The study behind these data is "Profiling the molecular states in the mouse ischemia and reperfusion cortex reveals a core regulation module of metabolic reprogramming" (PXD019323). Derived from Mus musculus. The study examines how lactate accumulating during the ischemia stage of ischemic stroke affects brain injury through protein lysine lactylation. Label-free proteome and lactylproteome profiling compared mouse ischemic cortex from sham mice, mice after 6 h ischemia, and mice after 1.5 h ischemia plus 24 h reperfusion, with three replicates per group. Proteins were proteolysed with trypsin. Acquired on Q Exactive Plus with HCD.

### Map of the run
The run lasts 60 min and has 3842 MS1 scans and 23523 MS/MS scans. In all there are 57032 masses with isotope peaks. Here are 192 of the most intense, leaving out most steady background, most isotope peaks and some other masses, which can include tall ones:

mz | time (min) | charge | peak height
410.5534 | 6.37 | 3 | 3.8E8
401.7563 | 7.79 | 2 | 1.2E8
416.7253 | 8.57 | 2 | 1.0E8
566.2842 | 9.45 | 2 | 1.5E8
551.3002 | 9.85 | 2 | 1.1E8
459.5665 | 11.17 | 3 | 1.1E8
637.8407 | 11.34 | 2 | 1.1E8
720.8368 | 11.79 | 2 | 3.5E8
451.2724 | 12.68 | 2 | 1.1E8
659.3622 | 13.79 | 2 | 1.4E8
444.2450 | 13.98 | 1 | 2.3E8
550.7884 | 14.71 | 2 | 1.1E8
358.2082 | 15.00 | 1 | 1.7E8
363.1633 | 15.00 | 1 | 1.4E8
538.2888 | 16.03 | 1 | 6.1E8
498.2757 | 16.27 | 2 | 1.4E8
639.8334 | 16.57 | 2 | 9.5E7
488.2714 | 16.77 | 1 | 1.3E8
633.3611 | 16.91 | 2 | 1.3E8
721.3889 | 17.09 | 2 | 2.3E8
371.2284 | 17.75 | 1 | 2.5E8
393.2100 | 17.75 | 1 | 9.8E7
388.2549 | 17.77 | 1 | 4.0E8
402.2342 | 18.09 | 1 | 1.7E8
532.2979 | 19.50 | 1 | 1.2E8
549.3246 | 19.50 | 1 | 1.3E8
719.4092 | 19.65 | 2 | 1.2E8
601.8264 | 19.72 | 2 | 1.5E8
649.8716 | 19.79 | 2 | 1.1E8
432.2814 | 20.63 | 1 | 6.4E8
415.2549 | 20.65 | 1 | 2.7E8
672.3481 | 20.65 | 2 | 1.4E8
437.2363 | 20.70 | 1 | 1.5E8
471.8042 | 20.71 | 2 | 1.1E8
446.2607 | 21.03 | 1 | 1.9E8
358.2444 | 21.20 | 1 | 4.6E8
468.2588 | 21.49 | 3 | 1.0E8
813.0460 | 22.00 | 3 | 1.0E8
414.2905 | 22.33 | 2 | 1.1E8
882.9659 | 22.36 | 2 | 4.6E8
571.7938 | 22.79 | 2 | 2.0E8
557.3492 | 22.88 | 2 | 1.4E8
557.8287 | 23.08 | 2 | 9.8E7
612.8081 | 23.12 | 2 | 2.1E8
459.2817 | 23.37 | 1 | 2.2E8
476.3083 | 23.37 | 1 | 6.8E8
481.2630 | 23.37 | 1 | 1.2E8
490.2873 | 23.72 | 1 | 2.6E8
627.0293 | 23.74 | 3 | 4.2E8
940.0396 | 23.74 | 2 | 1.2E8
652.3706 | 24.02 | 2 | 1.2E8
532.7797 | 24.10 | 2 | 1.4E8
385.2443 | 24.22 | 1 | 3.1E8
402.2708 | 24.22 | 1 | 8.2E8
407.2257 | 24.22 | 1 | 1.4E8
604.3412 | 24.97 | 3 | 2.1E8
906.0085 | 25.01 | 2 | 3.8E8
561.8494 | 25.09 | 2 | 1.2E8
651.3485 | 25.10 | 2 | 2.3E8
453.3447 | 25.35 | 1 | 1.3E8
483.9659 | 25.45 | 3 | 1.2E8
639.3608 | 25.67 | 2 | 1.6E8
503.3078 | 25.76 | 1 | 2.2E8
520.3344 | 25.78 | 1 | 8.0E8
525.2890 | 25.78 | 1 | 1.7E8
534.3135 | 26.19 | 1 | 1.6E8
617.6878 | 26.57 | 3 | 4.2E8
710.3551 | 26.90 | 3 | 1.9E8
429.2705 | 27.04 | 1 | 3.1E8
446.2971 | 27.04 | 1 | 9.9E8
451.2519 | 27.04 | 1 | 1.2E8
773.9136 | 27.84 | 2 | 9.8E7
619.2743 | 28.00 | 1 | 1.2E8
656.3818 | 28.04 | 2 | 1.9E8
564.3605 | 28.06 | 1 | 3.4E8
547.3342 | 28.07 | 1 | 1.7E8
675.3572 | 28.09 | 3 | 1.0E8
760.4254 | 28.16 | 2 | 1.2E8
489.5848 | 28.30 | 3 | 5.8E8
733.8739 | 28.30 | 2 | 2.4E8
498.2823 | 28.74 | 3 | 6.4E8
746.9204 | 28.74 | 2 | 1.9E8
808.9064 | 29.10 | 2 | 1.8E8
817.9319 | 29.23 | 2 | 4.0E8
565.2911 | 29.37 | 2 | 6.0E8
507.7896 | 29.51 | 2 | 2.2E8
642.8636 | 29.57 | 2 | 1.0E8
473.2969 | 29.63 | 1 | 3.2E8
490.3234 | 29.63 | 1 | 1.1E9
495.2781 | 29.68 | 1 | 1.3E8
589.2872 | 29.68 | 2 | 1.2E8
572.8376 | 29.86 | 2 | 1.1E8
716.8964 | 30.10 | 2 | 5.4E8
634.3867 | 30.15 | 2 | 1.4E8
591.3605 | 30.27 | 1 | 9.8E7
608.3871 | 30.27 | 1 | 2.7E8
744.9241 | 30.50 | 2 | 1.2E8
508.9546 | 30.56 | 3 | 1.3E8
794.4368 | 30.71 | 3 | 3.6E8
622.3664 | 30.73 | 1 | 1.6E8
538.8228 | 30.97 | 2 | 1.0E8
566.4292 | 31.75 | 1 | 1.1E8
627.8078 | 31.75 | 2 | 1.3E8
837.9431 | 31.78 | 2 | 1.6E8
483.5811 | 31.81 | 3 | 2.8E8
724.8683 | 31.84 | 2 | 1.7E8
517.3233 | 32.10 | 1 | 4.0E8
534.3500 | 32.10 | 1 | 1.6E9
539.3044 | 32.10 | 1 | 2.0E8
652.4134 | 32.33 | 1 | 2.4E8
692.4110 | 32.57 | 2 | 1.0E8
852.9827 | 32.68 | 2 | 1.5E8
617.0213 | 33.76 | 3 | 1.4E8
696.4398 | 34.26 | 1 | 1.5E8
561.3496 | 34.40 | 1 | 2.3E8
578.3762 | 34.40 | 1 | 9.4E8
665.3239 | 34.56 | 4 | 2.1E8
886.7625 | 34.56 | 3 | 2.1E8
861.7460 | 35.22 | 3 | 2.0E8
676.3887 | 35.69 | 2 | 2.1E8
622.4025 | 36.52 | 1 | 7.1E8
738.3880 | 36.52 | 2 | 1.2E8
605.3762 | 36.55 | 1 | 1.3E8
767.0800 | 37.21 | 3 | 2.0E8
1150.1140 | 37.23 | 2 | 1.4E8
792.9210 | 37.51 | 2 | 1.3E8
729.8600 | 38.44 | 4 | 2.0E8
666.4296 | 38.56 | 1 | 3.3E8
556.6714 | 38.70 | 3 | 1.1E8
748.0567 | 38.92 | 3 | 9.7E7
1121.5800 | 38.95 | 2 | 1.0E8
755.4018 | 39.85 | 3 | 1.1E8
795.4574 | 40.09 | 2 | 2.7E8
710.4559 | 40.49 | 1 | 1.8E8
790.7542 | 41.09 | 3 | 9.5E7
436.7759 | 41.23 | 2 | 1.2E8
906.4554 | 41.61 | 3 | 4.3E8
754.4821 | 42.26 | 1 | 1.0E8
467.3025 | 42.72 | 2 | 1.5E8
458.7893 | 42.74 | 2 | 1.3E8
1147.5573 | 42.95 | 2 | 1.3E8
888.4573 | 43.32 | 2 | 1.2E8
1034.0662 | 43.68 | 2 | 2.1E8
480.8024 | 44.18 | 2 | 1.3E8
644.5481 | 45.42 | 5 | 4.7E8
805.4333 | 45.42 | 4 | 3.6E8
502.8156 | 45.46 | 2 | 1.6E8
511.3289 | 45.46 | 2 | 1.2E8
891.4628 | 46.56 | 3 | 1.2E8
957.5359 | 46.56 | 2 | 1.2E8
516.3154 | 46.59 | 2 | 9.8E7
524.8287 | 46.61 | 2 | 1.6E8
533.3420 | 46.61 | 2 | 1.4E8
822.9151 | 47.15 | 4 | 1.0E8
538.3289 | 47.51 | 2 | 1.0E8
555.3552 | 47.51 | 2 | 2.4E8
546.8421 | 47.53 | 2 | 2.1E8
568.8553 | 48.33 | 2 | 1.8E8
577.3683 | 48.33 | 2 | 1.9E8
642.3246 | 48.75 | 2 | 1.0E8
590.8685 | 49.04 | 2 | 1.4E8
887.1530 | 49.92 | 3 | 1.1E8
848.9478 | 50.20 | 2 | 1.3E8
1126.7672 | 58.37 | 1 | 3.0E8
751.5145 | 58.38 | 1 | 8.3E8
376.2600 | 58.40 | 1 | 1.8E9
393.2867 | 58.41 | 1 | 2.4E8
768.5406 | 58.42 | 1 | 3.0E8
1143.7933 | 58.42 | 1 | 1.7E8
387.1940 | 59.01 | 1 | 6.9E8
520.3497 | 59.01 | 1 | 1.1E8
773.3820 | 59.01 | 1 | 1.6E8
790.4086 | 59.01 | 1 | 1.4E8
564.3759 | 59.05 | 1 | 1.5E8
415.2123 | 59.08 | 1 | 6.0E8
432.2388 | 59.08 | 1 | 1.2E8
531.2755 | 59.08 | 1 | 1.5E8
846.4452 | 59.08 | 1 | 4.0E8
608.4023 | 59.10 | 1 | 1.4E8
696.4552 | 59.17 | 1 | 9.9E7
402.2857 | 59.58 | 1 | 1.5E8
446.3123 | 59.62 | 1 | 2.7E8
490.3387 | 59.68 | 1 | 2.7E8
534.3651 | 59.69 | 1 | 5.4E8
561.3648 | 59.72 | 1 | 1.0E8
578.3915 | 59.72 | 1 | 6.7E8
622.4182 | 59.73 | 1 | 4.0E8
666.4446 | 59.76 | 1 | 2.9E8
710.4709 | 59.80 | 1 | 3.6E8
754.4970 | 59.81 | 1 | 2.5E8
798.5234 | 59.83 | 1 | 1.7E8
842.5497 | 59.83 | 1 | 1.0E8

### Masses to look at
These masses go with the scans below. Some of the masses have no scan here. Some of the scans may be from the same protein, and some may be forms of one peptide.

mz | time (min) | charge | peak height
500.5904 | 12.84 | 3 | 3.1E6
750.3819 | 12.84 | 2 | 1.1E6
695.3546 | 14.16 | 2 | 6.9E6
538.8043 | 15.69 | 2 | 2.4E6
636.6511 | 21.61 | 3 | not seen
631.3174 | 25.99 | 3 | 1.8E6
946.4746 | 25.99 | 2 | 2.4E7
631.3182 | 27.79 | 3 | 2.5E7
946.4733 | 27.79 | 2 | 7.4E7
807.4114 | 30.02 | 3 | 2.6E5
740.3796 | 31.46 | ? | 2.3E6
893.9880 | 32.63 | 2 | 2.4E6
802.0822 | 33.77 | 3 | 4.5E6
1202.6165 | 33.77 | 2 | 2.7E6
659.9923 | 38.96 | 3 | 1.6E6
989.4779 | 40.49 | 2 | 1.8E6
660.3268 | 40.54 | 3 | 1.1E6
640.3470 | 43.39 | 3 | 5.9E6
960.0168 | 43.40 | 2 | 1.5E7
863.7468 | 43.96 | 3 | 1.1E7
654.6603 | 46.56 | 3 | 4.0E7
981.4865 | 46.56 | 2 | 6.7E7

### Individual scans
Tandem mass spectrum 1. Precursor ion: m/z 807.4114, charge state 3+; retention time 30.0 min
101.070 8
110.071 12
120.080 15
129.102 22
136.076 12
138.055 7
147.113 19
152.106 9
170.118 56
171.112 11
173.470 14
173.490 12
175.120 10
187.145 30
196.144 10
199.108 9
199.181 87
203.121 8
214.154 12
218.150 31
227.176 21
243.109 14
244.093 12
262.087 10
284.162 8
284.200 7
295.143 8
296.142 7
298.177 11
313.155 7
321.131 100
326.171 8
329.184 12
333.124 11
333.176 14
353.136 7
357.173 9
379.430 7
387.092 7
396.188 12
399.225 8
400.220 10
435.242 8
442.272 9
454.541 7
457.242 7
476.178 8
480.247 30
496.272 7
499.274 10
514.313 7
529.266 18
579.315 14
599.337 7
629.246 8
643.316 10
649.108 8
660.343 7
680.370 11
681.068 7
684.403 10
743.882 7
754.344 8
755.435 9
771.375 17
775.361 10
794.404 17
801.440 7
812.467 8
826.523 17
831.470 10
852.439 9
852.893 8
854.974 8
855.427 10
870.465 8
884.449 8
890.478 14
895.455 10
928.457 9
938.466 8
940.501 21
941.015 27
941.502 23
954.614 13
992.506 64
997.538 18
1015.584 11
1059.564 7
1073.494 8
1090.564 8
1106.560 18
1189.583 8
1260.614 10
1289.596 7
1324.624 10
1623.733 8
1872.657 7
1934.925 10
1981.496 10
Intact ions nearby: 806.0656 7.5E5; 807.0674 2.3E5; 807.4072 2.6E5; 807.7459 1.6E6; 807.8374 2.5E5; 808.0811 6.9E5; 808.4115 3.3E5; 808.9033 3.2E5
Fragment ions: 101.070 Q immonium | 120.080 F immonium | 129.102 y1-H2O | 147.113 y1 | 199.181 a2 | 218.150 y2 | 227.176 b2 | 244.093 internal-GDA | 284.200 b3 | 333.124 internal-AM[Oxidation]N | 333.176 y3 | 399.225 b4 | 400.220 internal-AK[hydroxyisobutyryl]N | 435.242 b8²⁺ | 457.242 internal-K[hydroxyisobutyryl]NQ | 480.247 y4 | 499.274 b9²⁺ | 579.315 y5 | 680.370 y6 | 755.435 b7 | 794.404 y7 | 852.439 b8-NH3 | 895.455 y8 | 992.506 y9 | 997.538 b9 | 1106.560 y10 | 1189.583 y11-CH4SO | 1324.624 y12
Plausible peptides:
  LIGDAAK[hydroxyisobutyryl]NQVAM[Oxidation]NPTNTVFDAK (0.90)
Protein: Heat shock cognate 71 kDa protein (Hspa8, P63017)

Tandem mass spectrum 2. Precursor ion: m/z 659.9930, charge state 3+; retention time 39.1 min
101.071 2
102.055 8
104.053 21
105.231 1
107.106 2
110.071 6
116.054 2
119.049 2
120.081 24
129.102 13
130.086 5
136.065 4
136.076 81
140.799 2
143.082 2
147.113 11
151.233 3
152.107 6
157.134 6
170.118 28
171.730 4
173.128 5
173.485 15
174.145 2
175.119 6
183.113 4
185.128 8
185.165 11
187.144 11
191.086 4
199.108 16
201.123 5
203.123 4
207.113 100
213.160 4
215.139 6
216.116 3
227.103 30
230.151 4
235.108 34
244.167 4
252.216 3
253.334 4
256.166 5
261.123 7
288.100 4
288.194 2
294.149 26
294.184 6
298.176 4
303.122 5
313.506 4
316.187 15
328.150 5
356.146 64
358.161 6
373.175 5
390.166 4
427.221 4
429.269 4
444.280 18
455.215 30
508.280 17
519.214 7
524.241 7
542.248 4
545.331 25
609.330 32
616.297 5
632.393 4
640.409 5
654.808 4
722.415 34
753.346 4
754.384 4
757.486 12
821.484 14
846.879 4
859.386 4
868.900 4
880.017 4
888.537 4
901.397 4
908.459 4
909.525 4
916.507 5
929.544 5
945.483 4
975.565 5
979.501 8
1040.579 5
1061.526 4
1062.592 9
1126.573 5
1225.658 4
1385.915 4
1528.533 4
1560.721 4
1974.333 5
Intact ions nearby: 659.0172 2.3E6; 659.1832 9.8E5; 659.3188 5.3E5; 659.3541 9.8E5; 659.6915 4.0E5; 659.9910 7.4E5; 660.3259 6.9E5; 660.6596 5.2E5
Fragment ions: 102.055 E immonium | 104.053 M immonium | 120.081 F immonium | 129.102 y1-H2O | 130.086 y1-NH3 | 136.076 Y immonium | 147.113 y1 | 185.165 internal-VL-CO | 187.144 internal-LT-CO | 199.108 internal-PE-CO | 207.113 a2 | 213.160 internal-VL | 215.139 internal-LT | 227.103 internal-PE | 230.151 y2-CH4SO | 235.108 b2 | 261.123 internal-YP | 288.194 internal-TK[hydroxyisobutyryl]-CO | 294.149 y2 | 298.176 internal-TK[hydroxyisobutyryl]-H2O | 316.187 internal-TK[hydroxyisobutyryl] | 356.146 internal-PEE | 358.161 internal-EEV | 390.166 internal-YPE | 429.269 internal-LTK[hydroxyisobutyryl] | 444.280 y3-CH4SO | 455.215 internal-PEEV | 508.280 y3 | 519.214 internal-YPEE | 542.248 internal-PEEVS | 545.331 y4-CH4SO | 609.330 y4 | 722.415 y5 | 757.486 y6-CH4SO | 821.484 y6 | 1062.592 y9-CH4SO | 1225.658 y10
Plausible peptides:
  SFYPEEVSSMVLTK[hydroxyisobutyryl]M[Oxidation]K (0.90)
Protein: Heat shock cognate 71 kDa protein (Hspa8, P63017)

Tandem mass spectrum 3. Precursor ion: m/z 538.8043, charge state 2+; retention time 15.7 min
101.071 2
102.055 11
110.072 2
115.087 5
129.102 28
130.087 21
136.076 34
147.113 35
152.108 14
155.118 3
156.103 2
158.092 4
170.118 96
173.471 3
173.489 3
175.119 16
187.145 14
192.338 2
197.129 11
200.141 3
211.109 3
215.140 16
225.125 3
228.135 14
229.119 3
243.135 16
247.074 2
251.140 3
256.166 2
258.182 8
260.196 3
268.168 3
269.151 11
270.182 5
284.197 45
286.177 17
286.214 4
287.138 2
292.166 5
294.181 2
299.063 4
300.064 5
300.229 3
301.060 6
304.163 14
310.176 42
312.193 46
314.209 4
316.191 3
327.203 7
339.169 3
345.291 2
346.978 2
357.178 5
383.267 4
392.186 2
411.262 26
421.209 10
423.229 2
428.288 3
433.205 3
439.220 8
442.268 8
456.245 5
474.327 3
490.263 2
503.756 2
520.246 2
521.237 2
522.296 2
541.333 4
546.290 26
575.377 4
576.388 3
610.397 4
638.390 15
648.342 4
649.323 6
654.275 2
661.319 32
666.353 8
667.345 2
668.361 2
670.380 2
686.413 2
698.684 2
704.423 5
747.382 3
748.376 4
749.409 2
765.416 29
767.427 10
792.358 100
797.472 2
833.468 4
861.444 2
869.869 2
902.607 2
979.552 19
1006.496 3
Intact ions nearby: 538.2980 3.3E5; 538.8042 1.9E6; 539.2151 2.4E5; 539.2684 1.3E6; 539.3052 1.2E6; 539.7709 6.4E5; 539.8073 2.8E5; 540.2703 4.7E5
Fragment ions: 101.071 Q immonium | 102.055 E immonium | 129.102 y1-H2O | 130.087 y1-NH3 | 136.076 Y immonium | 147.113 y1 | 284.197 a2 | 292.166 y2-H2O | 294.181 b2-H2O | 310.176 y2 | 312.193 b2 | 327.203 internal-VQV | 339.169 internal-QVE-H2O | 357.178 internal-QVE | 383.267 a3 | 411.262 b3 | 421.209 y3-H2O | 439.220 y3 | 442.268 internal-K[hydroxyisobutyryl]VQ | 456.245 internal-VQVE | 520.246 internal-QVEY | 522.296 b4-NH3 | 541.333 internal-K[hydroxyisobutyryl]VQV | 610.397 a5 | 638.390 b5 | 648.342 y5-H2O | 649.323 y5-NH3 | 666.353 y5 | 765.416 y6 | 767.427 b6 | 979.552 y7
Plausible peptides:
  PK[hydroxyisobutyryl]VQVEYK (0.90)
Protein: Heat shock cognate 71 kDa protein (Hspa8, P63017) (or a close relative)

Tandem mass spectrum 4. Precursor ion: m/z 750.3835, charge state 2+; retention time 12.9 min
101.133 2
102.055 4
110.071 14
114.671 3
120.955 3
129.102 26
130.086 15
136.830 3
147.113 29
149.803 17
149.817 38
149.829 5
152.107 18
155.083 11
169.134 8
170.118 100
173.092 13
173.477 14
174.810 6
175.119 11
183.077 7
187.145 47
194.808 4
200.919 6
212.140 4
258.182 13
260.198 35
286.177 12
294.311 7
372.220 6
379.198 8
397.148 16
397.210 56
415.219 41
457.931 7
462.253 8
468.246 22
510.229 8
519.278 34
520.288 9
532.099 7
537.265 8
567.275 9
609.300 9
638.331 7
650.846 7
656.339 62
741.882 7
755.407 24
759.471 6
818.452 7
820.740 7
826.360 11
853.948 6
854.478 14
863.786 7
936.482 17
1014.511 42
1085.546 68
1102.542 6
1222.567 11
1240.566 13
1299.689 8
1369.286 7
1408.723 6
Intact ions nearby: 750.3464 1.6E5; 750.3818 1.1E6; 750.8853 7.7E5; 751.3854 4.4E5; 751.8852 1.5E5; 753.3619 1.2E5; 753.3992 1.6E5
Fragment ions: 102.055 a1 | 110.071 H immonium | 129.102 y1-H2O | 130.086 y1-NH3 | 147.113 y1 | 173.092 a2 | 183.077 b2-H2O | 258.182 internal-AK[hydroxyisobutyryl]-CO | 260.198 y2 | 286.177 internal-AK[hydroxyisobutyryl] | 397.148 internal-HGSD | 397.210 b3-H2O | 415.219 b3 | 462.253 y4 | 468.246 b4-H2O | 519.278 y5 | 638.331 y6-H2O | 656.339 y6 | 755.407 y7 | 854.478 y8 | 1014.511 y9 | 1085.546 y10 | 1222.567 b11-H2O | 1240.566 b11 | 1299.689 y11
Plausible peptides:
  EAK[hydroxyisobutyryl]AC[Carbamidomethyl]VVHGSDLK (0.90)
Protein: Sodium/potassium-transporting ATPase subunit alpha-2 (Atp1a2, Q6PIE5)

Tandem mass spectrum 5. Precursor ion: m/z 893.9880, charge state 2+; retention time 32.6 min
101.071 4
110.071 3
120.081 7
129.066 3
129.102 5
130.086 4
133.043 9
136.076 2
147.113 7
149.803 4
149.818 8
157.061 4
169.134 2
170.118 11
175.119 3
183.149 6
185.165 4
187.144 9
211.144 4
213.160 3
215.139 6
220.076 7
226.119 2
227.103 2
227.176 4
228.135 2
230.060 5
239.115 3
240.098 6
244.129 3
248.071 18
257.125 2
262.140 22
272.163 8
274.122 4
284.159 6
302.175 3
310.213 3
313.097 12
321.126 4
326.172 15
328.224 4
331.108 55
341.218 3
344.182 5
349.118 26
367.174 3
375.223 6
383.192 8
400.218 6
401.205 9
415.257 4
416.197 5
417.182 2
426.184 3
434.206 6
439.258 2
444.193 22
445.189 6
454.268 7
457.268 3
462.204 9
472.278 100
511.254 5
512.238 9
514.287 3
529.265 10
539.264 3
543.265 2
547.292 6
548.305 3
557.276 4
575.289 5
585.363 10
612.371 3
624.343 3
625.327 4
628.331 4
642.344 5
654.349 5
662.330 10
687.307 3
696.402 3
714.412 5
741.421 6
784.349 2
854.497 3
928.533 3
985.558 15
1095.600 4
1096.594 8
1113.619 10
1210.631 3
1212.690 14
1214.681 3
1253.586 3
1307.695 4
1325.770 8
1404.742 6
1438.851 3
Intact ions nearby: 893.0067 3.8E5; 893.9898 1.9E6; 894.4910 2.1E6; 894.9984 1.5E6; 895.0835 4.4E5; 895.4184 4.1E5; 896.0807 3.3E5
Fragment ions: 101.071 Q immonium | 129.102 y1-H2O | 130.086 y1-NH3 | 133.043 a1 | 147.113 y1 | 183.149 internal-IP-CO | 185.165 internal-LV-CO | 187.144 internal-TI-CO | 211.144 internal-IP | 213.160 internal-LV | 215.139 internal-TI | 220.076 a2 | 227.176 internal-IL | 228.135 internal-VQ | 230.060 b2-H2O | 244.129 y2-H2O | 248.071 b2 | 262.140 y2 | 272.163 internal-GK[hydroxyisobutyryl] | 310.213 internal-TIL-H2O | 321.126 a3 | 326.172 internal-PLD | 328.224 internal-TIL | 331.108 b3-H2O | 341.218 internal-LVQ | 344.182 internal-K[hydroxyisobutyryl]E | 349.118 b3 | 375.223 y3 | 383.192 internal-GK[hydroxyisobutyryl]E-H2O | 400.218 internal-QGK[hydroxyisobutyryl] | 401.205 internal-GK[hydroxyisobutyryl]E | 415.257 internal-STIL | 434.206 a4 | 439.258 internal-IPLD | 444.193 b4-H2O | 454.268 y4-H2O | 457.268 internal-K[hydroxyisobutyryl]EI | 462.204 b4 | 472.278 y4 | 514.287 internal-GK[hydroxyisobutyryl]EI | 529.265 internal-QGK[hydroxyisobutyryl]E | 547.292 a5 | 548.305 y9-H2O²⁺ | 557.276 b5-H2O | 575.289 b5 | 585.363 y5 | 696.402 y6-H2O | 714.412 y6 | 928.533 y7 | 985.558 y8 | 1095.600 y9-H2O | 1096.594 y9-NH3 | 1113.619 y9 | 1212.690 y10 | 1325.770 y11 | 1438.851 y12
Plausible peptides:
  C[Carbamidomethyl]STILVQGK[hydroxyisobutyryl]EIPLDK (0.90)
Protein: Sodium/potassium-transporting ATPase subunit alpha-2 (Atp1a2, Q6PIE5)

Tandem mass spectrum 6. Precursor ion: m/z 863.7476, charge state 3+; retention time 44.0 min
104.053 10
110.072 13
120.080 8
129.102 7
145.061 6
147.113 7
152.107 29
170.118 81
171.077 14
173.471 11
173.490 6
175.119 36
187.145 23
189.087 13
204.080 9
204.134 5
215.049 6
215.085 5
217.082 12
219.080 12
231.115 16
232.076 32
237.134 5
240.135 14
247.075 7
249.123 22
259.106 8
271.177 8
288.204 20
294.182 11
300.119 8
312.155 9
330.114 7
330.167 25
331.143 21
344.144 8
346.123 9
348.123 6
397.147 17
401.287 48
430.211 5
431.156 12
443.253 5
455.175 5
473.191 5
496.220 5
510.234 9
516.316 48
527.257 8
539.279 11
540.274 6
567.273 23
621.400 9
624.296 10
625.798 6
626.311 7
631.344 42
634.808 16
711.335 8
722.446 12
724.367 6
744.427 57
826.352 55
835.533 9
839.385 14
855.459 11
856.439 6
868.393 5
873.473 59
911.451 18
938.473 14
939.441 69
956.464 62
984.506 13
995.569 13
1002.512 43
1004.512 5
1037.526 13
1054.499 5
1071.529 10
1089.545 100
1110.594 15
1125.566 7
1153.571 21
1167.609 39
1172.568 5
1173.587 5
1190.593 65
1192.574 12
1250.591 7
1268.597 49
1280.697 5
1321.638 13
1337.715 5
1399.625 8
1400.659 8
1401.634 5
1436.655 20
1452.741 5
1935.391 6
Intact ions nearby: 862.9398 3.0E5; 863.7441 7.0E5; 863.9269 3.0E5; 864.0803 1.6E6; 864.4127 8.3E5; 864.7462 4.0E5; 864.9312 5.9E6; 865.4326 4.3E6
Fragment ions: 104.053 M immonium | 110.072 H immonium | 175.119 y1 | 204.080 a2 | 232.076 b2 | 271.177 y2-NH3 | 288.204 y2 | 330.114 internal-DMT-H2O | 331.143 b3 | 346.123 internal-SEQ[Deamidated] | 348.123 internal-DMT | 397.147 internal-HGSD | 401.287 y3 | 430.211 b4 | 539.279 a5 | 567.273 b5 | 624.296 b6 | 711.335 b7 | 826.352 b8 | 939.441 b9 | 1250.591 y21-H2O²⁺
Plausible peptides:
  AC[Carbamidomethyl]VVHGSDLK[Lactyl]DMTSEQ[Deamidated]LDEILR (0.80)
  AC[Carbamidomethyl]VVHGSDLK[Lactyl]DMTSEQLDEILR picked at isotope +1 (0.10)
Deamidation and a 13C precursor both add about 1 Da.
Protein: Sodium/potassium-transporting ATPase subunit alpha-2 (Atp1a2, Q6PIE5)

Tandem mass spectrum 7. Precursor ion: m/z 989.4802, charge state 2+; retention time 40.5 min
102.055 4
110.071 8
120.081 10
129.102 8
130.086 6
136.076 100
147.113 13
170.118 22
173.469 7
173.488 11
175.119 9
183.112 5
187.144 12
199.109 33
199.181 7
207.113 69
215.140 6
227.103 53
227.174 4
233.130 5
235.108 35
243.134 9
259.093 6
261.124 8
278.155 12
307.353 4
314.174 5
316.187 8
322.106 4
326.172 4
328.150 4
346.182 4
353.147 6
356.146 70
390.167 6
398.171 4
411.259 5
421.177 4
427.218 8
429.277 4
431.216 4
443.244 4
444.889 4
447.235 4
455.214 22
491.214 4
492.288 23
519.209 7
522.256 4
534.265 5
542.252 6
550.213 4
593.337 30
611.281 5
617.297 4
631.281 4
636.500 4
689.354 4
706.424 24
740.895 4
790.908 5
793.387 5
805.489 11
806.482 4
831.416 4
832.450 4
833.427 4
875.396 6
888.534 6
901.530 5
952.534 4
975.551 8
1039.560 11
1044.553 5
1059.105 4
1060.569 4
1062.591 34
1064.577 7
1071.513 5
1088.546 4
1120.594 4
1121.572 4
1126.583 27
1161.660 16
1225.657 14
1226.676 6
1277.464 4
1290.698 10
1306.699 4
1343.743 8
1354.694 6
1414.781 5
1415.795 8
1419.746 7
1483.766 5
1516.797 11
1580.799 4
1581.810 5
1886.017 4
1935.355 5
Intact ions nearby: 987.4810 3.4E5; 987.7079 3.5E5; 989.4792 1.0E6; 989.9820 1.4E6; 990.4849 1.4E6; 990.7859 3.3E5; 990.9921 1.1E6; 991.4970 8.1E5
Same neutral mass as scan 2, in a different charge state. A modification may sit on another residue here, which would move the fragments between the two sites. Recurring here: scan 2's b2, y1 and y10.
Fragment ions: 102.055 E immonium | 120.081 F immonium | 129.102 y1-H2O | 130.086 y1-NH3 | 136.076 Y immonium | 147.113 y1 | 207.113 a2 | 235.108 b2 | 261.124 y2-NH3 | 278.155 y2 | 322.106 internal-SSM[Oxidation] | 356.146 internal-PEE | 390.167 internal-YPE | 398.171 b3 | 421.177 internal-VSSM[Oxidation] | 455.214 internal-PEEV | 492.288 y3 | 519.209 internal-YPEE | 542.252 internal-PEEVS | 593.337 y4 | 706.424 y5 | 790.908 y13²⁺ | 805.489 y6 | 952.534 y7 | 1039.560 y8 | 1062.591 y9-CH4SO | 1126.583 y9 | 1161.660 y10-CH4SO | 1225.657 y10 | 1290.698 y11-CH4SO | 1354.694 y11 | 1419.746 y12-CH4SO | 1483.766 y12 | 1516.797 y13-CH4SO | 1580.799 y13 | 1581.810 y13 iso1
Plausible peptides:
  SFYPEEVSSM[Oxidation]VLTK[hydroxyisobutyryl]MK (0.90)
Protein: Heat shock cognate 71 kDa protein (Hspa8, P63017)

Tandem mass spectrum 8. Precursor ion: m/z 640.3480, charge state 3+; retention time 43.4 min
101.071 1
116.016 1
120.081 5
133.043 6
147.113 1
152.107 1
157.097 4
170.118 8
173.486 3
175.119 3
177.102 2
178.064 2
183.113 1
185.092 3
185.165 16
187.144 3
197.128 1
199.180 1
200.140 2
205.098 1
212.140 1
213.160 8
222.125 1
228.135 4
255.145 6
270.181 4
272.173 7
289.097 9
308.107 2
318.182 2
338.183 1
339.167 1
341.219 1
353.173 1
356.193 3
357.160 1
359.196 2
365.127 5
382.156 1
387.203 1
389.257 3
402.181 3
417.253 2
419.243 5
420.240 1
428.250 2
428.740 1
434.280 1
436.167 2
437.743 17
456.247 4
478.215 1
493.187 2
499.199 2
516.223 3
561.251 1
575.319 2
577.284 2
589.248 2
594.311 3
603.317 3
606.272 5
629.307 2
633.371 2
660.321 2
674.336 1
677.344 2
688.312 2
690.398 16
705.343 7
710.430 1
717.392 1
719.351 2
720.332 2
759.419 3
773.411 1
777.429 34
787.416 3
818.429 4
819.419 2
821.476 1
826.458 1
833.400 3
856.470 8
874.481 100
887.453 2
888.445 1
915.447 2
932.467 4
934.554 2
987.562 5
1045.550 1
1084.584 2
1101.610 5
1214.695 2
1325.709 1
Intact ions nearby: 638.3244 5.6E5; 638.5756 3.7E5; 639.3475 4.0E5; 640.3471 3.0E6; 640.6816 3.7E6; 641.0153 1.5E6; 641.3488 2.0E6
Fragment ions: 101.071 Q immonium | 120.081 F immonium | 133.043 C(cam) immonium | 157.097 internal-PS-CO | 175.119 y1 | 177.102 internal-GF-CO | 185.092 internal-PS | 185.165 a2 | 200.140 internal-LN-CO | 205.098 internal-GF | 213.160 b2 | 228.135 internal-LN | 255.145 y2-NH3 | 270.181 b3 | 272.173 y2 | 289.097 internal-C[Carbamidomethyl]Q | 308.107 internal-FC[Carbamidomethyl] | 318.182 internal-LGF | 341.219 internal-LNL | 356.193 internal-QLN | 359.196 internal-SGK[hydroxyisobutyryl] | 365.127 internal-GFC[Carbamidomethyl] | 389.257 a4 | 402.181 internal-C[Carbamidomethyl]QL | 417.253 b4 | 419.243 y3 | 428.740 y7-H2O²⁺ | 436.167 internal-FC[Carbamidomethyl]Q | 437.743 y7²⁺ | 456.247 internal-PSGK[hydroxyisobutyryl] | 478.215 internal-LGFC[Carbamidomethyl] | 493.187 internal-GFC[Carbamidomethyl]Q | 516.223 internal-C[Carbamidomethyl]QLN | 577.284 b5 | 603.317 internal-PSGK[hydroxyisobutyryl]F | 633.371 y4 | 677.344 a6 | 688.312 b6-NH3 | 690.398 y5 | 705.343 b6 | 759.419 y6-H2O | 777.429 y6 | 818.429 b7 | 856.470 y7-H2O | 874.481 y7 | 915.447 b8-NH3 | 932.467 b8 | 987.562 y8 | 1045.550 b9 | 1084.584 y9-NH3 | 1101.610 y9 | 1214.695 y10 | 1325.709 y11-NH3
Plausible peptides:
  VLGFC[Carbamidomethyl]QLNLPSGK[hydroxyisobutyryl]FPR (0.90)
Protein: Sodium/potassium-transporting ATPase subunit alpha-2 (Atp1a2, Q6PIE5)

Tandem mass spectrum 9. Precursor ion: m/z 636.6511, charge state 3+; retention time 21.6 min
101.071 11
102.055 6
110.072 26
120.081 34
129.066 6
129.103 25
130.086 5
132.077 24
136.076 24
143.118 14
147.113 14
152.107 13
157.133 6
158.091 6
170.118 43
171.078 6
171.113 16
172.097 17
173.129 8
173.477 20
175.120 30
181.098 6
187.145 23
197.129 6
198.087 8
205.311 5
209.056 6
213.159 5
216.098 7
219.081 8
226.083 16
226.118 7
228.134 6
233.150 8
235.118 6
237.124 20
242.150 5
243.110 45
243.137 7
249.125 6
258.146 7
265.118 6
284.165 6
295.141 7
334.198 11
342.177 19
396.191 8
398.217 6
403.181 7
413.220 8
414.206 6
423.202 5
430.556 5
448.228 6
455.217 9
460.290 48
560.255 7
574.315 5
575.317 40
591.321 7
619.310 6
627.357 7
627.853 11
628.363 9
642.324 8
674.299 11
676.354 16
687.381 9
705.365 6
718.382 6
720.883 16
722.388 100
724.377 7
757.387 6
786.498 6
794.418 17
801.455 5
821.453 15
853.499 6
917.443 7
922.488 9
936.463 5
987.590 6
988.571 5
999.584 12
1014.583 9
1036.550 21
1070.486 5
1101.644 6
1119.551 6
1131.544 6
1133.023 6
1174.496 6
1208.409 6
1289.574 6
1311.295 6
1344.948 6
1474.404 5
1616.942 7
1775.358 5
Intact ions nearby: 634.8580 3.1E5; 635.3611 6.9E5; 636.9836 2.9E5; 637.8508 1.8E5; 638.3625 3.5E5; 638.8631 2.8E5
Fragment ions: 101.071 Q immonium | 120.081 F immonium | 158.091 y1-NH3 | 175.120 y1 | 226.083 b2-NH3 | 243.110 b2 | 342.177 b3 | 396.191 b4-NH3 | 413.220 b4 | 460.290 y3 | 560.255 b5 | 575.317 y4 | 674.299 b6 | 705.365 y5-NH3 | 722.388 y5 | 821.453 y6 | 1036.550 y8
Plausible peptides:
  NQVAM[Oxidation]NPTNTVFDAK[hydroxyisobutyryl]R (0.90)
Protein: Heat shock cognate 71 kDa protein (Hspa8, P63017)

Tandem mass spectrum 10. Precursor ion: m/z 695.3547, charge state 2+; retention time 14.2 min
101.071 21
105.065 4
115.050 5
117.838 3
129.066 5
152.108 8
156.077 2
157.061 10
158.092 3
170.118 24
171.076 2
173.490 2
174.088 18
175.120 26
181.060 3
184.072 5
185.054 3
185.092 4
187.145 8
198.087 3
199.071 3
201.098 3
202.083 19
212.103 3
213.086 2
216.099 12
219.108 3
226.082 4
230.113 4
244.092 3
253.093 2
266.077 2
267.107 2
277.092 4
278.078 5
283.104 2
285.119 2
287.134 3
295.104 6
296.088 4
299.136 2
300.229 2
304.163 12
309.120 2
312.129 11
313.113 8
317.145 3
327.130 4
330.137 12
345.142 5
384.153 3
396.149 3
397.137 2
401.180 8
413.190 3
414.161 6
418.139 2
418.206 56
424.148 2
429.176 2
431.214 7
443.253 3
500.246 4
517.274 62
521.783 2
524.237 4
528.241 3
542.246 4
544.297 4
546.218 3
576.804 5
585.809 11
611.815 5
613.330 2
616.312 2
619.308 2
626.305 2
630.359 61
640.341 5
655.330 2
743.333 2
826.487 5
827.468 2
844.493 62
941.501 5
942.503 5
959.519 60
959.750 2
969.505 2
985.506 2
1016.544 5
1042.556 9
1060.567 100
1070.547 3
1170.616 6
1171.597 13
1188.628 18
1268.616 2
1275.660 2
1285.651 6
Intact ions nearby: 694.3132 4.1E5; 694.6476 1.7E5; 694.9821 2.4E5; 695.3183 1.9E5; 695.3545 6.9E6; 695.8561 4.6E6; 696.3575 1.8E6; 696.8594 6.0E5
Fragment ions: 101.071 Q immonium | 158.092 y1-NH3 | 174.088 a2 | 175.120 y1 | 184.072 b2-H2O | 185.054 b2-NH3 | 198.087 internal-SQ-H2O | 202.083 b2 | 212.103 internal-QT-H2O | 216.099 internal-SQ | 226.082 internal-NE-H2O | 230.113 internal-QT | 244.092 internal-NE | 287.134 y2-NH3 | 299.136 internal-SQT-H2O | 304.163 y2 | 312.129 b3-H2O | 313.113 b3-NH3 | 317.145 internal-SQT | 327.130 internal-QTD-H2O | 345.142 internal-QTD | 401.180 y3-NH3 | 414.161 b4-NH3 | 418.206 y3 | 431.214 internal-TDK[hydroxyisobutyryl] | 443.253 internal-DK[hydroxyisobutyryl]L | 500.246 y4-NH3 | 517.274 y4 | 521.783 y8-H2O²⁺ | 544.297 internal-TDK[hydroxyisobutyryl]L | 546.218 b5 | 585.809 y9-H2O²⁺ | 613.330 y5-NH3 | 630.359 y5 | 826.487 y6-H2O | 827.468 y6-NH3 | 844.493 y6 | 941.501 y7-H2O | 942.503 y7-H2O iso1 | 959.519 y7 | 1042.556 y8-H2O | 1060.567 y8 | 1170.616 y9-H2O | 1171.597 y9-NH3 | 1188.628 y9 | 1275.660 y10
Plausible peptides:
  NSQTDK[hydroxyisobutyryl]LVNER (0.90)
Protein: Sodium/potassium-transporting ATPase subunit alpha-2 (Atp1a2, Q6PIE5)

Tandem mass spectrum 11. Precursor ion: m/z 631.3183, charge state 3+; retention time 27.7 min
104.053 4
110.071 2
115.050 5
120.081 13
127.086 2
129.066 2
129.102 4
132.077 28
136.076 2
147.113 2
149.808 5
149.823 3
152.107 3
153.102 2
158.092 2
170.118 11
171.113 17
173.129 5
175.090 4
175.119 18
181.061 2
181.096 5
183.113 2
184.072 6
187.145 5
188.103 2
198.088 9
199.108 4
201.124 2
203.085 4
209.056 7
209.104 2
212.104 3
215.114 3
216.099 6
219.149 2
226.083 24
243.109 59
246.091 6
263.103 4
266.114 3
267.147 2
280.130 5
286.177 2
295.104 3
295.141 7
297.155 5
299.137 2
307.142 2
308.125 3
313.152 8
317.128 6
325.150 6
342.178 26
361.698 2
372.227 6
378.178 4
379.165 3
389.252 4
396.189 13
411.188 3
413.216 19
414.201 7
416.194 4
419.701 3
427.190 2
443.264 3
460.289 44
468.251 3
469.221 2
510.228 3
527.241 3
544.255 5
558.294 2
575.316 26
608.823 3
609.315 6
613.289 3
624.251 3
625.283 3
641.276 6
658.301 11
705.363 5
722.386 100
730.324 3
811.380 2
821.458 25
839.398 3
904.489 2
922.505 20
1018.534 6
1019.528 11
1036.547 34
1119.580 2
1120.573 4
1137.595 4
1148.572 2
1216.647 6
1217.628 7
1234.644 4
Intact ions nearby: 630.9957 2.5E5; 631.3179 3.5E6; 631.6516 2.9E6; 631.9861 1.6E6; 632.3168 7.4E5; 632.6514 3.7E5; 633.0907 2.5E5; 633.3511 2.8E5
Compared with scan 9, the neutral mass is about 16.00 Da lighter. Recurring here: scan 9's b3, b4, y1, y3, y4, y5, y6 and y8. Moved by the same mass: scan 9's b5 to 544.255, b6 to 658.301.
Fragment ions: 104.053 M immonium | 120.081 F immonium | 158.092 y1-NH3 | 171.113 internal-VA | 173.129 internal-TV-CO | 175.090 internal-AM-CO | 175.119 y1 | 181.096 internal-PT-H2O | 183.113 internal-TV-H2O | 188.103 internal-TN-CO | 198.088 internal-TN-H2O | 199.108 internal-PT | 201.124 internal-TV | 203.085 internal-AM | 212.104 internal-NP | 215.114 a2 | 216.099 internal-TN | 226.083 b2-NH3 | 243.109 b2 | 246.091 internal-MN | 263.103 internal-FD | 286.177 internal-AK[hydroxyisobutyryl] | 295.141 internal-NPT-H2O | 313.152 internal-NPT | 317.128 internal-AMN | 325.150 b3-NH3 | 342.178 b3 | 361.698 y5²⁺ | 372.227 y2-NH3 | 389.252 y2 | 396.189 b4-NH3 | 413.216 b4 | 414.201 internal-PTNT | 443.264 y3-NH3 | 460.289 y3 | 544.255 b5 | 558.294 y4-NH3 | 575.316 y4 | 608.823 y10-H2O²⁺ | 609.315 y10-NH3²⁺ | 641.276 b6-NH3 | 658.301 b6 | 705.363 y5-NH3 | 722.386 y5 | 821.458 y6 | 904.489 y7-H2O | 922.505 y7 | 1018.534 y8-H2O | 1019.528 y8-NH3 | 1036.547 y8 | 1119.580 y9-H2O | 1120.573 y9-NH3 | 1137.595 y9 | 1216.647 y10-H2O | 1217.628 y10-NH3 | 1234.644 y10
Plausible peptides:
  NQVAMNPTNTVFDAK[hydroxyisobutyryl]R (0.90)
Protein: Heat shock cognate 71 kDa protein (Hspa8, P63017)

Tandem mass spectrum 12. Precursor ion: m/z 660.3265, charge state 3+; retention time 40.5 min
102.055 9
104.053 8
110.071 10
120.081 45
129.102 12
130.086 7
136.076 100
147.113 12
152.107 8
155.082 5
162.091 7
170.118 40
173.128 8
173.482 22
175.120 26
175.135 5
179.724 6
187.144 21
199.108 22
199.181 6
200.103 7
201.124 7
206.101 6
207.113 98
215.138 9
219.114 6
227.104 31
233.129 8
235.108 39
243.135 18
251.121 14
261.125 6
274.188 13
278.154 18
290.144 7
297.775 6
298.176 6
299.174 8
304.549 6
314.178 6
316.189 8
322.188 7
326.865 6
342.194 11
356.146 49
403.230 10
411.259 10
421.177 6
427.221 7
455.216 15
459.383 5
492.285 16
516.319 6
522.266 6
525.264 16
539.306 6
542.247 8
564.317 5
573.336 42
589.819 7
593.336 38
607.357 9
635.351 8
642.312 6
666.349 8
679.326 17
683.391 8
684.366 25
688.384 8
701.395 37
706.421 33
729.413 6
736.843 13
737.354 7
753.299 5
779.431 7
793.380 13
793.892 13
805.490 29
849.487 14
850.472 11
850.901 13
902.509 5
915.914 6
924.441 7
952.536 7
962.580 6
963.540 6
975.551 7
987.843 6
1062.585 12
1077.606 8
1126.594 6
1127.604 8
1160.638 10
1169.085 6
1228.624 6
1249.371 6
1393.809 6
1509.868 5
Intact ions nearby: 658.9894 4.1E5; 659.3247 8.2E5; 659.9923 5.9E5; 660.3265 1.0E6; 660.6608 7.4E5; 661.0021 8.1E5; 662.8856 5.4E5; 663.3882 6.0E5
Fragment ions: 102.055 E immonium | 104.053 M immonium | 120.081 F immonium | 129.102 y1-H2O | 130.086 y1-NH3 | 136.076 Y immonium | 147.113 y1 | 207.113 a2 | 235.108 b2 | 261.125 y2-NH3 | 278.154 y2 | 356.146 internal-PEE | 421.177 internal-VSSM[Oxidation] | 455.216 internal-PEEV | 492.285 y3 | 542.247 internal-PEEVS | 593.336 y4 | 706.421 y5 | 753.299 b6 | 805.490 y6 | 850.901 b14²⁺ | 952.536 y7 | 975.551 y8-CH4SO | 1062.585 y9-CH4SO | 1126.594 y9 | 1127.604 y9 iso1
Plausible peptides:
  SFYPEEVSSM[Oxidation]VLTK[hydroxyisobutyryl]MK picked at isotope +1 (0.90)
Protein: Heat shock cognate 71 kDa protein (Hspa8, P63017)

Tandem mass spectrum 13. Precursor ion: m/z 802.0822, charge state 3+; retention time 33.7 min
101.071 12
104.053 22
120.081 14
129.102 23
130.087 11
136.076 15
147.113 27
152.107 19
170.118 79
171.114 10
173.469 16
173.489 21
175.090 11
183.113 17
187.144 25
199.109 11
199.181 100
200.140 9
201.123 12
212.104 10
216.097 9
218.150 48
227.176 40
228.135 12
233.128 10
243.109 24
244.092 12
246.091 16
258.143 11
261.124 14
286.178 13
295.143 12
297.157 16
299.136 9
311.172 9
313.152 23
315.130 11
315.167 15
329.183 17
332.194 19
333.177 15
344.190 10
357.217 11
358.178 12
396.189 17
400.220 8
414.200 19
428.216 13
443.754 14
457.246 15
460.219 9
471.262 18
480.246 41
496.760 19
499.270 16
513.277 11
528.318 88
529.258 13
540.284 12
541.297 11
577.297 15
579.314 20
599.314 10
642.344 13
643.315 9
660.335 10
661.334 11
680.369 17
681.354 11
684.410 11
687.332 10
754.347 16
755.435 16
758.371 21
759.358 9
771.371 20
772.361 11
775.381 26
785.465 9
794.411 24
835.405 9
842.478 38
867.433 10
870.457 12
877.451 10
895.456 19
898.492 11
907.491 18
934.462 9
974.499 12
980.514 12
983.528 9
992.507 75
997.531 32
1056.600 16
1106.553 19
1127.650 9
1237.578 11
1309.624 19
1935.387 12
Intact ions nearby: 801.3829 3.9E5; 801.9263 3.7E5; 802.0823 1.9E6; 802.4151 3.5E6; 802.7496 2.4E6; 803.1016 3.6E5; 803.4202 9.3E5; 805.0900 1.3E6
Against scan 1, this peptide measures about 15.99 Da lighter. The peaks in common include scan 1's y3, y4, y5, y6, y7, y8, y9 and y10.
Fragment ions: 101.071 Q immonium | 104.053 M immonium | 120.081 F immonium | 129.102 y1-H2O | 130.087 y1-NH3 | 147.113 y1 | 199.181 a2 | 200.140 y2-H2O | 201.123 y2-NH3 | 218.150 y2 | 227.176 b2 | 244.092 internal-GDA | 295.143 internal-NPT-H2O | 313.152 internal-NPT | 315.130 internal-GDAA | 315.167 y3-H2O | 333.177 y3 | 357.217 internal-AAK[hydroxyisobutyryl] | 400.220 internal-AK[hydroxyisobutyryl]N | 414.200 internal-PTNT | 480.246 y4 | 496.760 y9²⁺ | 499.270 b9²⁺ | 540.284 b10-NH3²⁺ | 541.297 b6 | 579.314 y5 | 660.335 internal-PTNTVF | 680.369 y6 | 755.435 b7 | 794.411 y7 | 877.451 y8-H2O | 895.456 y8 | 974.499 y9-H2O | 980.514 b9-NH3 | 992.507 y9 | 997.531 b9 | 1106.553 y10 | 1237.578 y11
Plausible peptides:
  LIGDAAK[hydroxyisobutyryl]NQVAMNPTNTVFDAK (0.90)
Protein: Heat shock cognate 71 kDa protein (Hspa8, P63017)

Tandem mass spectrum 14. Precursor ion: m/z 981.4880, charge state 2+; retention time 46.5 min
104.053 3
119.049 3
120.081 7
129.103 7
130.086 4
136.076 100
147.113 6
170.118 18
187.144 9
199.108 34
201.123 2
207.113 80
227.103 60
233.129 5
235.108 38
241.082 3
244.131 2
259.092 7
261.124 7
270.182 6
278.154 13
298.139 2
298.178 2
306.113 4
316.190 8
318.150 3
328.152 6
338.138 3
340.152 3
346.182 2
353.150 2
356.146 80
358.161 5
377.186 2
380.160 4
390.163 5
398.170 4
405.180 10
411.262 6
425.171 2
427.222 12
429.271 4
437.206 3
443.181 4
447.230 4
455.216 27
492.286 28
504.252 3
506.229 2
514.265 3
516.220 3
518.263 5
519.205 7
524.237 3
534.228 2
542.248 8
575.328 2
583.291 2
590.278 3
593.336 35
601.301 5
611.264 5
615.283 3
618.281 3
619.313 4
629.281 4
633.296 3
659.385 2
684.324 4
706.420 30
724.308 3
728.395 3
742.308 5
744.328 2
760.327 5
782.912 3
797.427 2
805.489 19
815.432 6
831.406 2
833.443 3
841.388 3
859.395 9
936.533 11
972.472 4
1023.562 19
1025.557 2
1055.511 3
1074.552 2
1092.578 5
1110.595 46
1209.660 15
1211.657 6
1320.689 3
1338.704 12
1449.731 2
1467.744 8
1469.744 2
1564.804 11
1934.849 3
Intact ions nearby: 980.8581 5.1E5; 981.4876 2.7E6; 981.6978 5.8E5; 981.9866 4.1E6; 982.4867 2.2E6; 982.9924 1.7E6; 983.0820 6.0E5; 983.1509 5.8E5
Against scan 7, the neutral mass is about 15.98 Da lighter. Shared peaks include that scan's b2, b3, y1, y2, y3, y4, y5 and y6. Moved by the same mass: that scan's y7 to 936.533, y8 to 1023.562, y9 to 1110.595, y10 to 1209.660, y11 to 1338.704.
Fragment ions: 104.053 M immonium | 120.081 F immonium | 129.103 y1-H2O | 130.086 y1-NH3 | 136.076 Y immonium | 147.113 y1 | 199.108 internal-PE-CO | 207.113 a2 | 227.103 internal-PE | 235.108 b2 | 241.082 internal-EE-H2O | 259.092 internal-EE | 261.124 y2-NH3 | 278.154 y2 | 298.178 internal-TK[hydroxyisobutyryl]-H2O | 306.113 internal-SSM | 316.190 internal-TK[hydroxyisobutyryl] | 318.150 internal-SMV | 338.138 internal-PEE-H2O | 340.152 internal-EEV-H2O | 346.182 internal-K[hydroxyisobutyryl]M | 356.146 internal-PEE | 358.161 internal-EEV | 380.160 b3-H2O | 398.170 b3 | 405.180 internal-VSSM | 411.262 internal-LTK[hydroxyisobutyryl]-H2O | 429.271 internal-LTK[hydroxyisobutyryl] | 447.230 internal-TK[hydroxyisobutyryl]M | 455.216 internal-PEEV | 492.286 y3 | 542.248 internal-PEEVS | 575.328 y4-H2O | 593.336 y4 | 629.281 internal-PEEVSS | 706.420 y5 | 782.912 y13²⁺ | 805.489 y6 | 936.533 y7 | 1023.562 y8 | 1092.578 y9-H2O | 1110.595 y9 | 1209.660 y10 | 1320.689 y11-H2O | 1338.704 y11 | 1449.731 y12-H2O | 1467.744 y12 | 1564.804 y13
Plausible peptides:
  SFYPEEVSSMVLTK[hydroxyisobutyryl]MK (0.90)
Protein: Heat shock cognate 71 kDa protein (Hspa8, P63017)

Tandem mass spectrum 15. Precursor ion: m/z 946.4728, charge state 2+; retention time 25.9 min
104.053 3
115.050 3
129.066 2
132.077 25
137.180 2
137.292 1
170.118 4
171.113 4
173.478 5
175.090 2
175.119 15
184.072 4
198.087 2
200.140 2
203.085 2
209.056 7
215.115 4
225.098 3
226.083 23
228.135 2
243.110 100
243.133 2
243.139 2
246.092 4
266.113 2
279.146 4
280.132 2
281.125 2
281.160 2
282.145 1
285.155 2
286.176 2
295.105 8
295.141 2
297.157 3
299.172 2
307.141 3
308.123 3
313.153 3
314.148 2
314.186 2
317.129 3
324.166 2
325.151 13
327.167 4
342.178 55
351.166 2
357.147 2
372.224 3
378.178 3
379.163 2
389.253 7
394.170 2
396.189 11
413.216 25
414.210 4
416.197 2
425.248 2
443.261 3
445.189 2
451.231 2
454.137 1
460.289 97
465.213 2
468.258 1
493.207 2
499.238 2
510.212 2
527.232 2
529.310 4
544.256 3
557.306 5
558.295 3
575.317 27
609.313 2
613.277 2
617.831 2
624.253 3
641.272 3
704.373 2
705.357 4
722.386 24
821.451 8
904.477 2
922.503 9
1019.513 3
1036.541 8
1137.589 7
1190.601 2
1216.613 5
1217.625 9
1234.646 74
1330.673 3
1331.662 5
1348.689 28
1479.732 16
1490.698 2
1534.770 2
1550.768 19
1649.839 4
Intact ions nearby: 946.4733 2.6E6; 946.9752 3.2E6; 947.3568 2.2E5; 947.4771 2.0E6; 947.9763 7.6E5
Same neutral mass as scan 11, at another charge, but 2 min earlier. Recurring here: that scan's y3, y4, y5, y6, y7, y8, y9 and y10.
Fragment ions: 104.053 M immonium | 171.113 internal-VA | 175.090 internal-AM-CO | 175.119 y1 | 200.140 internal-QV-CO | 203.085 internal-AM | 215.115 a2 | 225.098 b2-H2O | 226.083 b2-NH3 | 228.135 internal-QV | 243.110 b2 | 246.092 internal-MN | 286.176 internal-AK[hydroxyisobutyryl] | 295.141 internal-NPT-H2O | 299.172 internal-QVA | 313.153 internal-NPT | 314.186 a3 | 317.129 internal-AMN | 324.166 b3-H2O | 325.151 b3-NH3 | 342.178 b3 | 372.224 y2-NH3 | 389.253 y2 | 396.189 b4-NH3 | 413.216 b4 | 416.197 internal-VAMN | 443.261 y3-NH3 | 460.289 y3 | 527.232 b5-NH3 | 544.256 b5 | 557.306 y4-H2O | 558.295 y4-NH3 | 575.317 y4 | 609.313 y10-NH3²⁺ | 617.831 y10²⁺ | 641.272 b6-NH3 | 704.373 y5-H2O | 705.357 y5-NH3 | 722.386 y5 | 821.451 y6 | 922.503 y7 | 1019.513 y8-NH3 | 1036.541 y8 | 1137.589 y9 | 1217.625 y10-NH3 | 1234.646 y10 | 1330.673 y11-H2O | 1331.662 y11-NH3 | 1348.689 y11 | 1479.732 y12 | 1550.768 y13 | 1649.839 y14
Plausible peptides:
  NQVAMNPTNTVFDAK[hydroxyisobutyryl]R (0.90)
Protein: Heat shock cognate 71 kDa protein (Hspa8, P63017)

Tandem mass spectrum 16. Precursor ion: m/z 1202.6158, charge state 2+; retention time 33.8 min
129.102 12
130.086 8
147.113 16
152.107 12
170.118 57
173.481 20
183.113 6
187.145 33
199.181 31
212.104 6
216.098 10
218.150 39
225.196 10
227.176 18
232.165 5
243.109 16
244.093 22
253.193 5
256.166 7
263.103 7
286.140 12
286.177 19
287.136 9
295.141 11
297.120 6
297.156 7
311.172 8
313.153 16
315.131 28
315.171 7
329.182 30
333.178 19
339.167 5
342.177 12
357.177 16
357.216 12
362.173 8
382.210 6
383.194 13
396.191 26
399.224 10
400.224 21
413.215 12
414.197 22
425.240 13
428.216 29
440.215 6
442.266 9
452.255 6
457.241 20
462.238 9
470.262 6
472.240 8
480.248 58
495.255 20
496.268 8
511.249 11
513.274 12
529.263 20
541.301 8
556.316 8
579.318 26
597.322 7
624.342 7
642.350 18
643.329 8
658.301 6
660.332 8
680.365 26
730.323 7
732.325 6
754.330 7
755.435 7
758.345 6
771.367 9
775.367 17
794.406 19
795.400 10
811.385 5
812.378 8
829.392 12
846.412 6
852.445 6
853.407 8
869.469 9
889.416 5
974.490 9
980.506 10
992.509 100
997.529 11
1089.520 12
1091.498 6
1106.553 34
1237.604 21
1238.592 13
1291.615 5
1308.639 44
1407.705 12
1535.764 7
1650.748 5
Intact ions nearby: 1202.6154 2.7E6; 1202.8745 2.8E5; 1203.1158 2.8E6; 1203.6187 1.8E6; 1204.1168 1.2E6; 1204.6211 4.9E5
Same neutral mass as scan 13, in a different charge state and at about the same time. The peaks in common include scan 13's y3, y4, y5, y6, y7, y9, y10 and y11.
Fragment ions: 129.102 y1-H2O | 130.086 y1-NH3 | 147.113 y1 | 199.181 a2 | 212.104 internal-NP | 216.098 internal-TN | 218.150 y2 | 227.176 b2 | 243.109 internal-NQ | 244.093 internal-GDA | 263.103 internal-FD | 286.140 internal-IGD | 286.177 internal-AK[hydroxyisobutyryl] | 295.141 internal-NPT-H2O | 313.153 internal-NPT | 315.131 internal-GDAA | 315.171 y3-H2O | 329.182 internal-K[hydroxyisobutyryl]N | 333.178 y3 | 342.177 internal-NQV | 357.177 internal-IGDA | 357.216 internal-AAK[hydroxyisobutyryl] | 362.173 internal-VFD | 399.224 b4 | 413.215 internal-NQVA | 414.197 internal-PTNT | 442.266 a5 | 452.255 b5-H2O | 457.241 internal-K[hydroxyisobutyryl]NQ | 462.238 y4-H2O | 470.262 b5 | 472.240 internal-DAAK[hydroxyisobutyryl] | 480.248 y4 | 541.301 b6 | 579.318 y5 | 680.365 y6 | 755.435 b7 | 794.406 y7 | 852.445 b8-NH3 | 869.469 b8 | 974.490 y9-H2O | 980.506 b9-NH3 | 992.509 y9 | 997.529 b9 | 1089.520 y20²⁺ | 1106.553 y10 | 1237.604 y11 | 1291.615 y12-NH3 | 1308.639 y12 | 1407.705 y13 | 1535.764 y14
Plausible peptides:
  LIGDAAK[hydroxyisobutyryl]NQVAMNPTNTVFDAK (0.90)
Protein: Heat shock cognate 71 kDa protein (Hspa8, P63017)

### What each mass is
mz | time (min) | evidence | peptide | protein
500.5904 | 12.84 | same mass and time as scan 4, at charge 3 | EAK[hydroxyisobutyryl]AC[Carbamidomethyl]VVHGSDLK | Atp1a2
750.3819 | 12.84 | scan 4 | EAK[hydroxyisobutyryl]AC[Carbamidomethyl]VVHGSDLK | Atp1a2
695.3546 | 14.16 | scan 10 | NSQTDK[hydroxyisobutyryl]LVNER | Atp1a2
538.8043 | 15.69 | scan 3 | PK[hydroxyisobutyryl]VQVEYK | Hspa8 (or a close relative)
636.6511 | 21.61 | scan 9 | NQVAM[Oxidation]NPTNTVFDAK[hydroxyisobutyryl]R | Hspa8
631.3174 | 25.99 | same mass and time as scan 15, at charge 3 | NQVAMNPTNTVFDAK[hydroxyisobutyryl]R | Hspa8
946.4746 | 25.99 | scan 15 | NQVAMNPTNTVFDAK[hydroxyisobutyryl]R | Hspa8
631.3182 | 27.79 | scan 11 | NQVAMNPTNTVFDAK[hydroxyisobutyryl]R | Hspa8
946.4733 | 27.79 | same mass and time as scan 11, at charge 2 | NQVAMNPTNTVFDAK[hydroxyisobutyryl]R | Hspa8
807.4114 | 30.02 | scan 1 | LIGDAAK[hydroxyisobutyryl]NQVAM[Oxidation]NPTNTVFDAK | Hspa8
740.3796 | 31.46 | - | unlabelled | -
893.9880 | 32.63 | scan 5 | C[Carbamidomethyl]STILVQGK[hydroxyisobutyryl]EIPLDK | Atp1a2
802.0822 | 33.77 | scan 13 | LIGDAAK[hydroxyisobutyryl]NQVAMNPTNTVFDAK | Hspa8
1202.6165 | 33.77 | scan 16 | LIGDAAK[hydroxyisobutyryl]NQVAMNPTNTVFDAK | Hspa8
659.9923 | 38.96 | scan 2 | SFYPEEVSSMVLTK[hydroxyisobutyryl]M[Oxidation]K | Hspa8
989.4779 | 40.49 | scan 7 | SFYPEEVSSM[Oxidation]VLTK[hydroxyisobutyryl]MK | Hspa8
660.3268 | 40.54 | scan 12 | SFYPEEVSSM[Oxidation]VLTK[hydroxyisobutyryl]MK picked at isotope +1 | Hspa8
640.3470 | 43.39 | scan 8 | VLGFC[Carbamidomethyl]QLNLPSGK[hydroxyisobutyryl]FPR | Atp1a2
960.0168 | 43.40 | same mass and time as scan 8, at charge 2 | VLGFC[Carbamidomethyl]QLNLPSGK[hydroxyisobutyryl]FPR | Atp1a2
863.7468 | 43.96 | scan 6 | AC[Carbamidomethyl]VVHGSDLK[Lactyl]DMTSEQ[Deamidated]LDEILR (uncertain) | Atp1a2
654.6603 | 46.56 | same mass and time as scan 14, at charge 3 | SFYPEEVSSMVLTK[hydroxyisobutyryl]MK | Hspa8
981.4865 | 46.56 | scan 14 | SFYPEEVSSMVLTK[hydroxyisobutyryl]MK | Hspa8

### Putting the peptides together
- Scans 1, 2, 3, 7, 9, 11, 12, 13, 14, 15 and 16: 4 peptides of Heat shock cognate 71 kDa protein (Hspa8, P63017). These scans cover residues 50-72, 101-108 and 113-128 of its 646 residues. 1 of the peptides could also come from a close relative.
- Scans 4, 5, 6, 8 and 10: 5 peptides of Sodium/potassium-transporting ATPase subunit alpha-2 (Atp1a2, Q6PIE5). These scans cover residues 515-529, 549-564, 656-680 and 835-845 of its 1020 residues.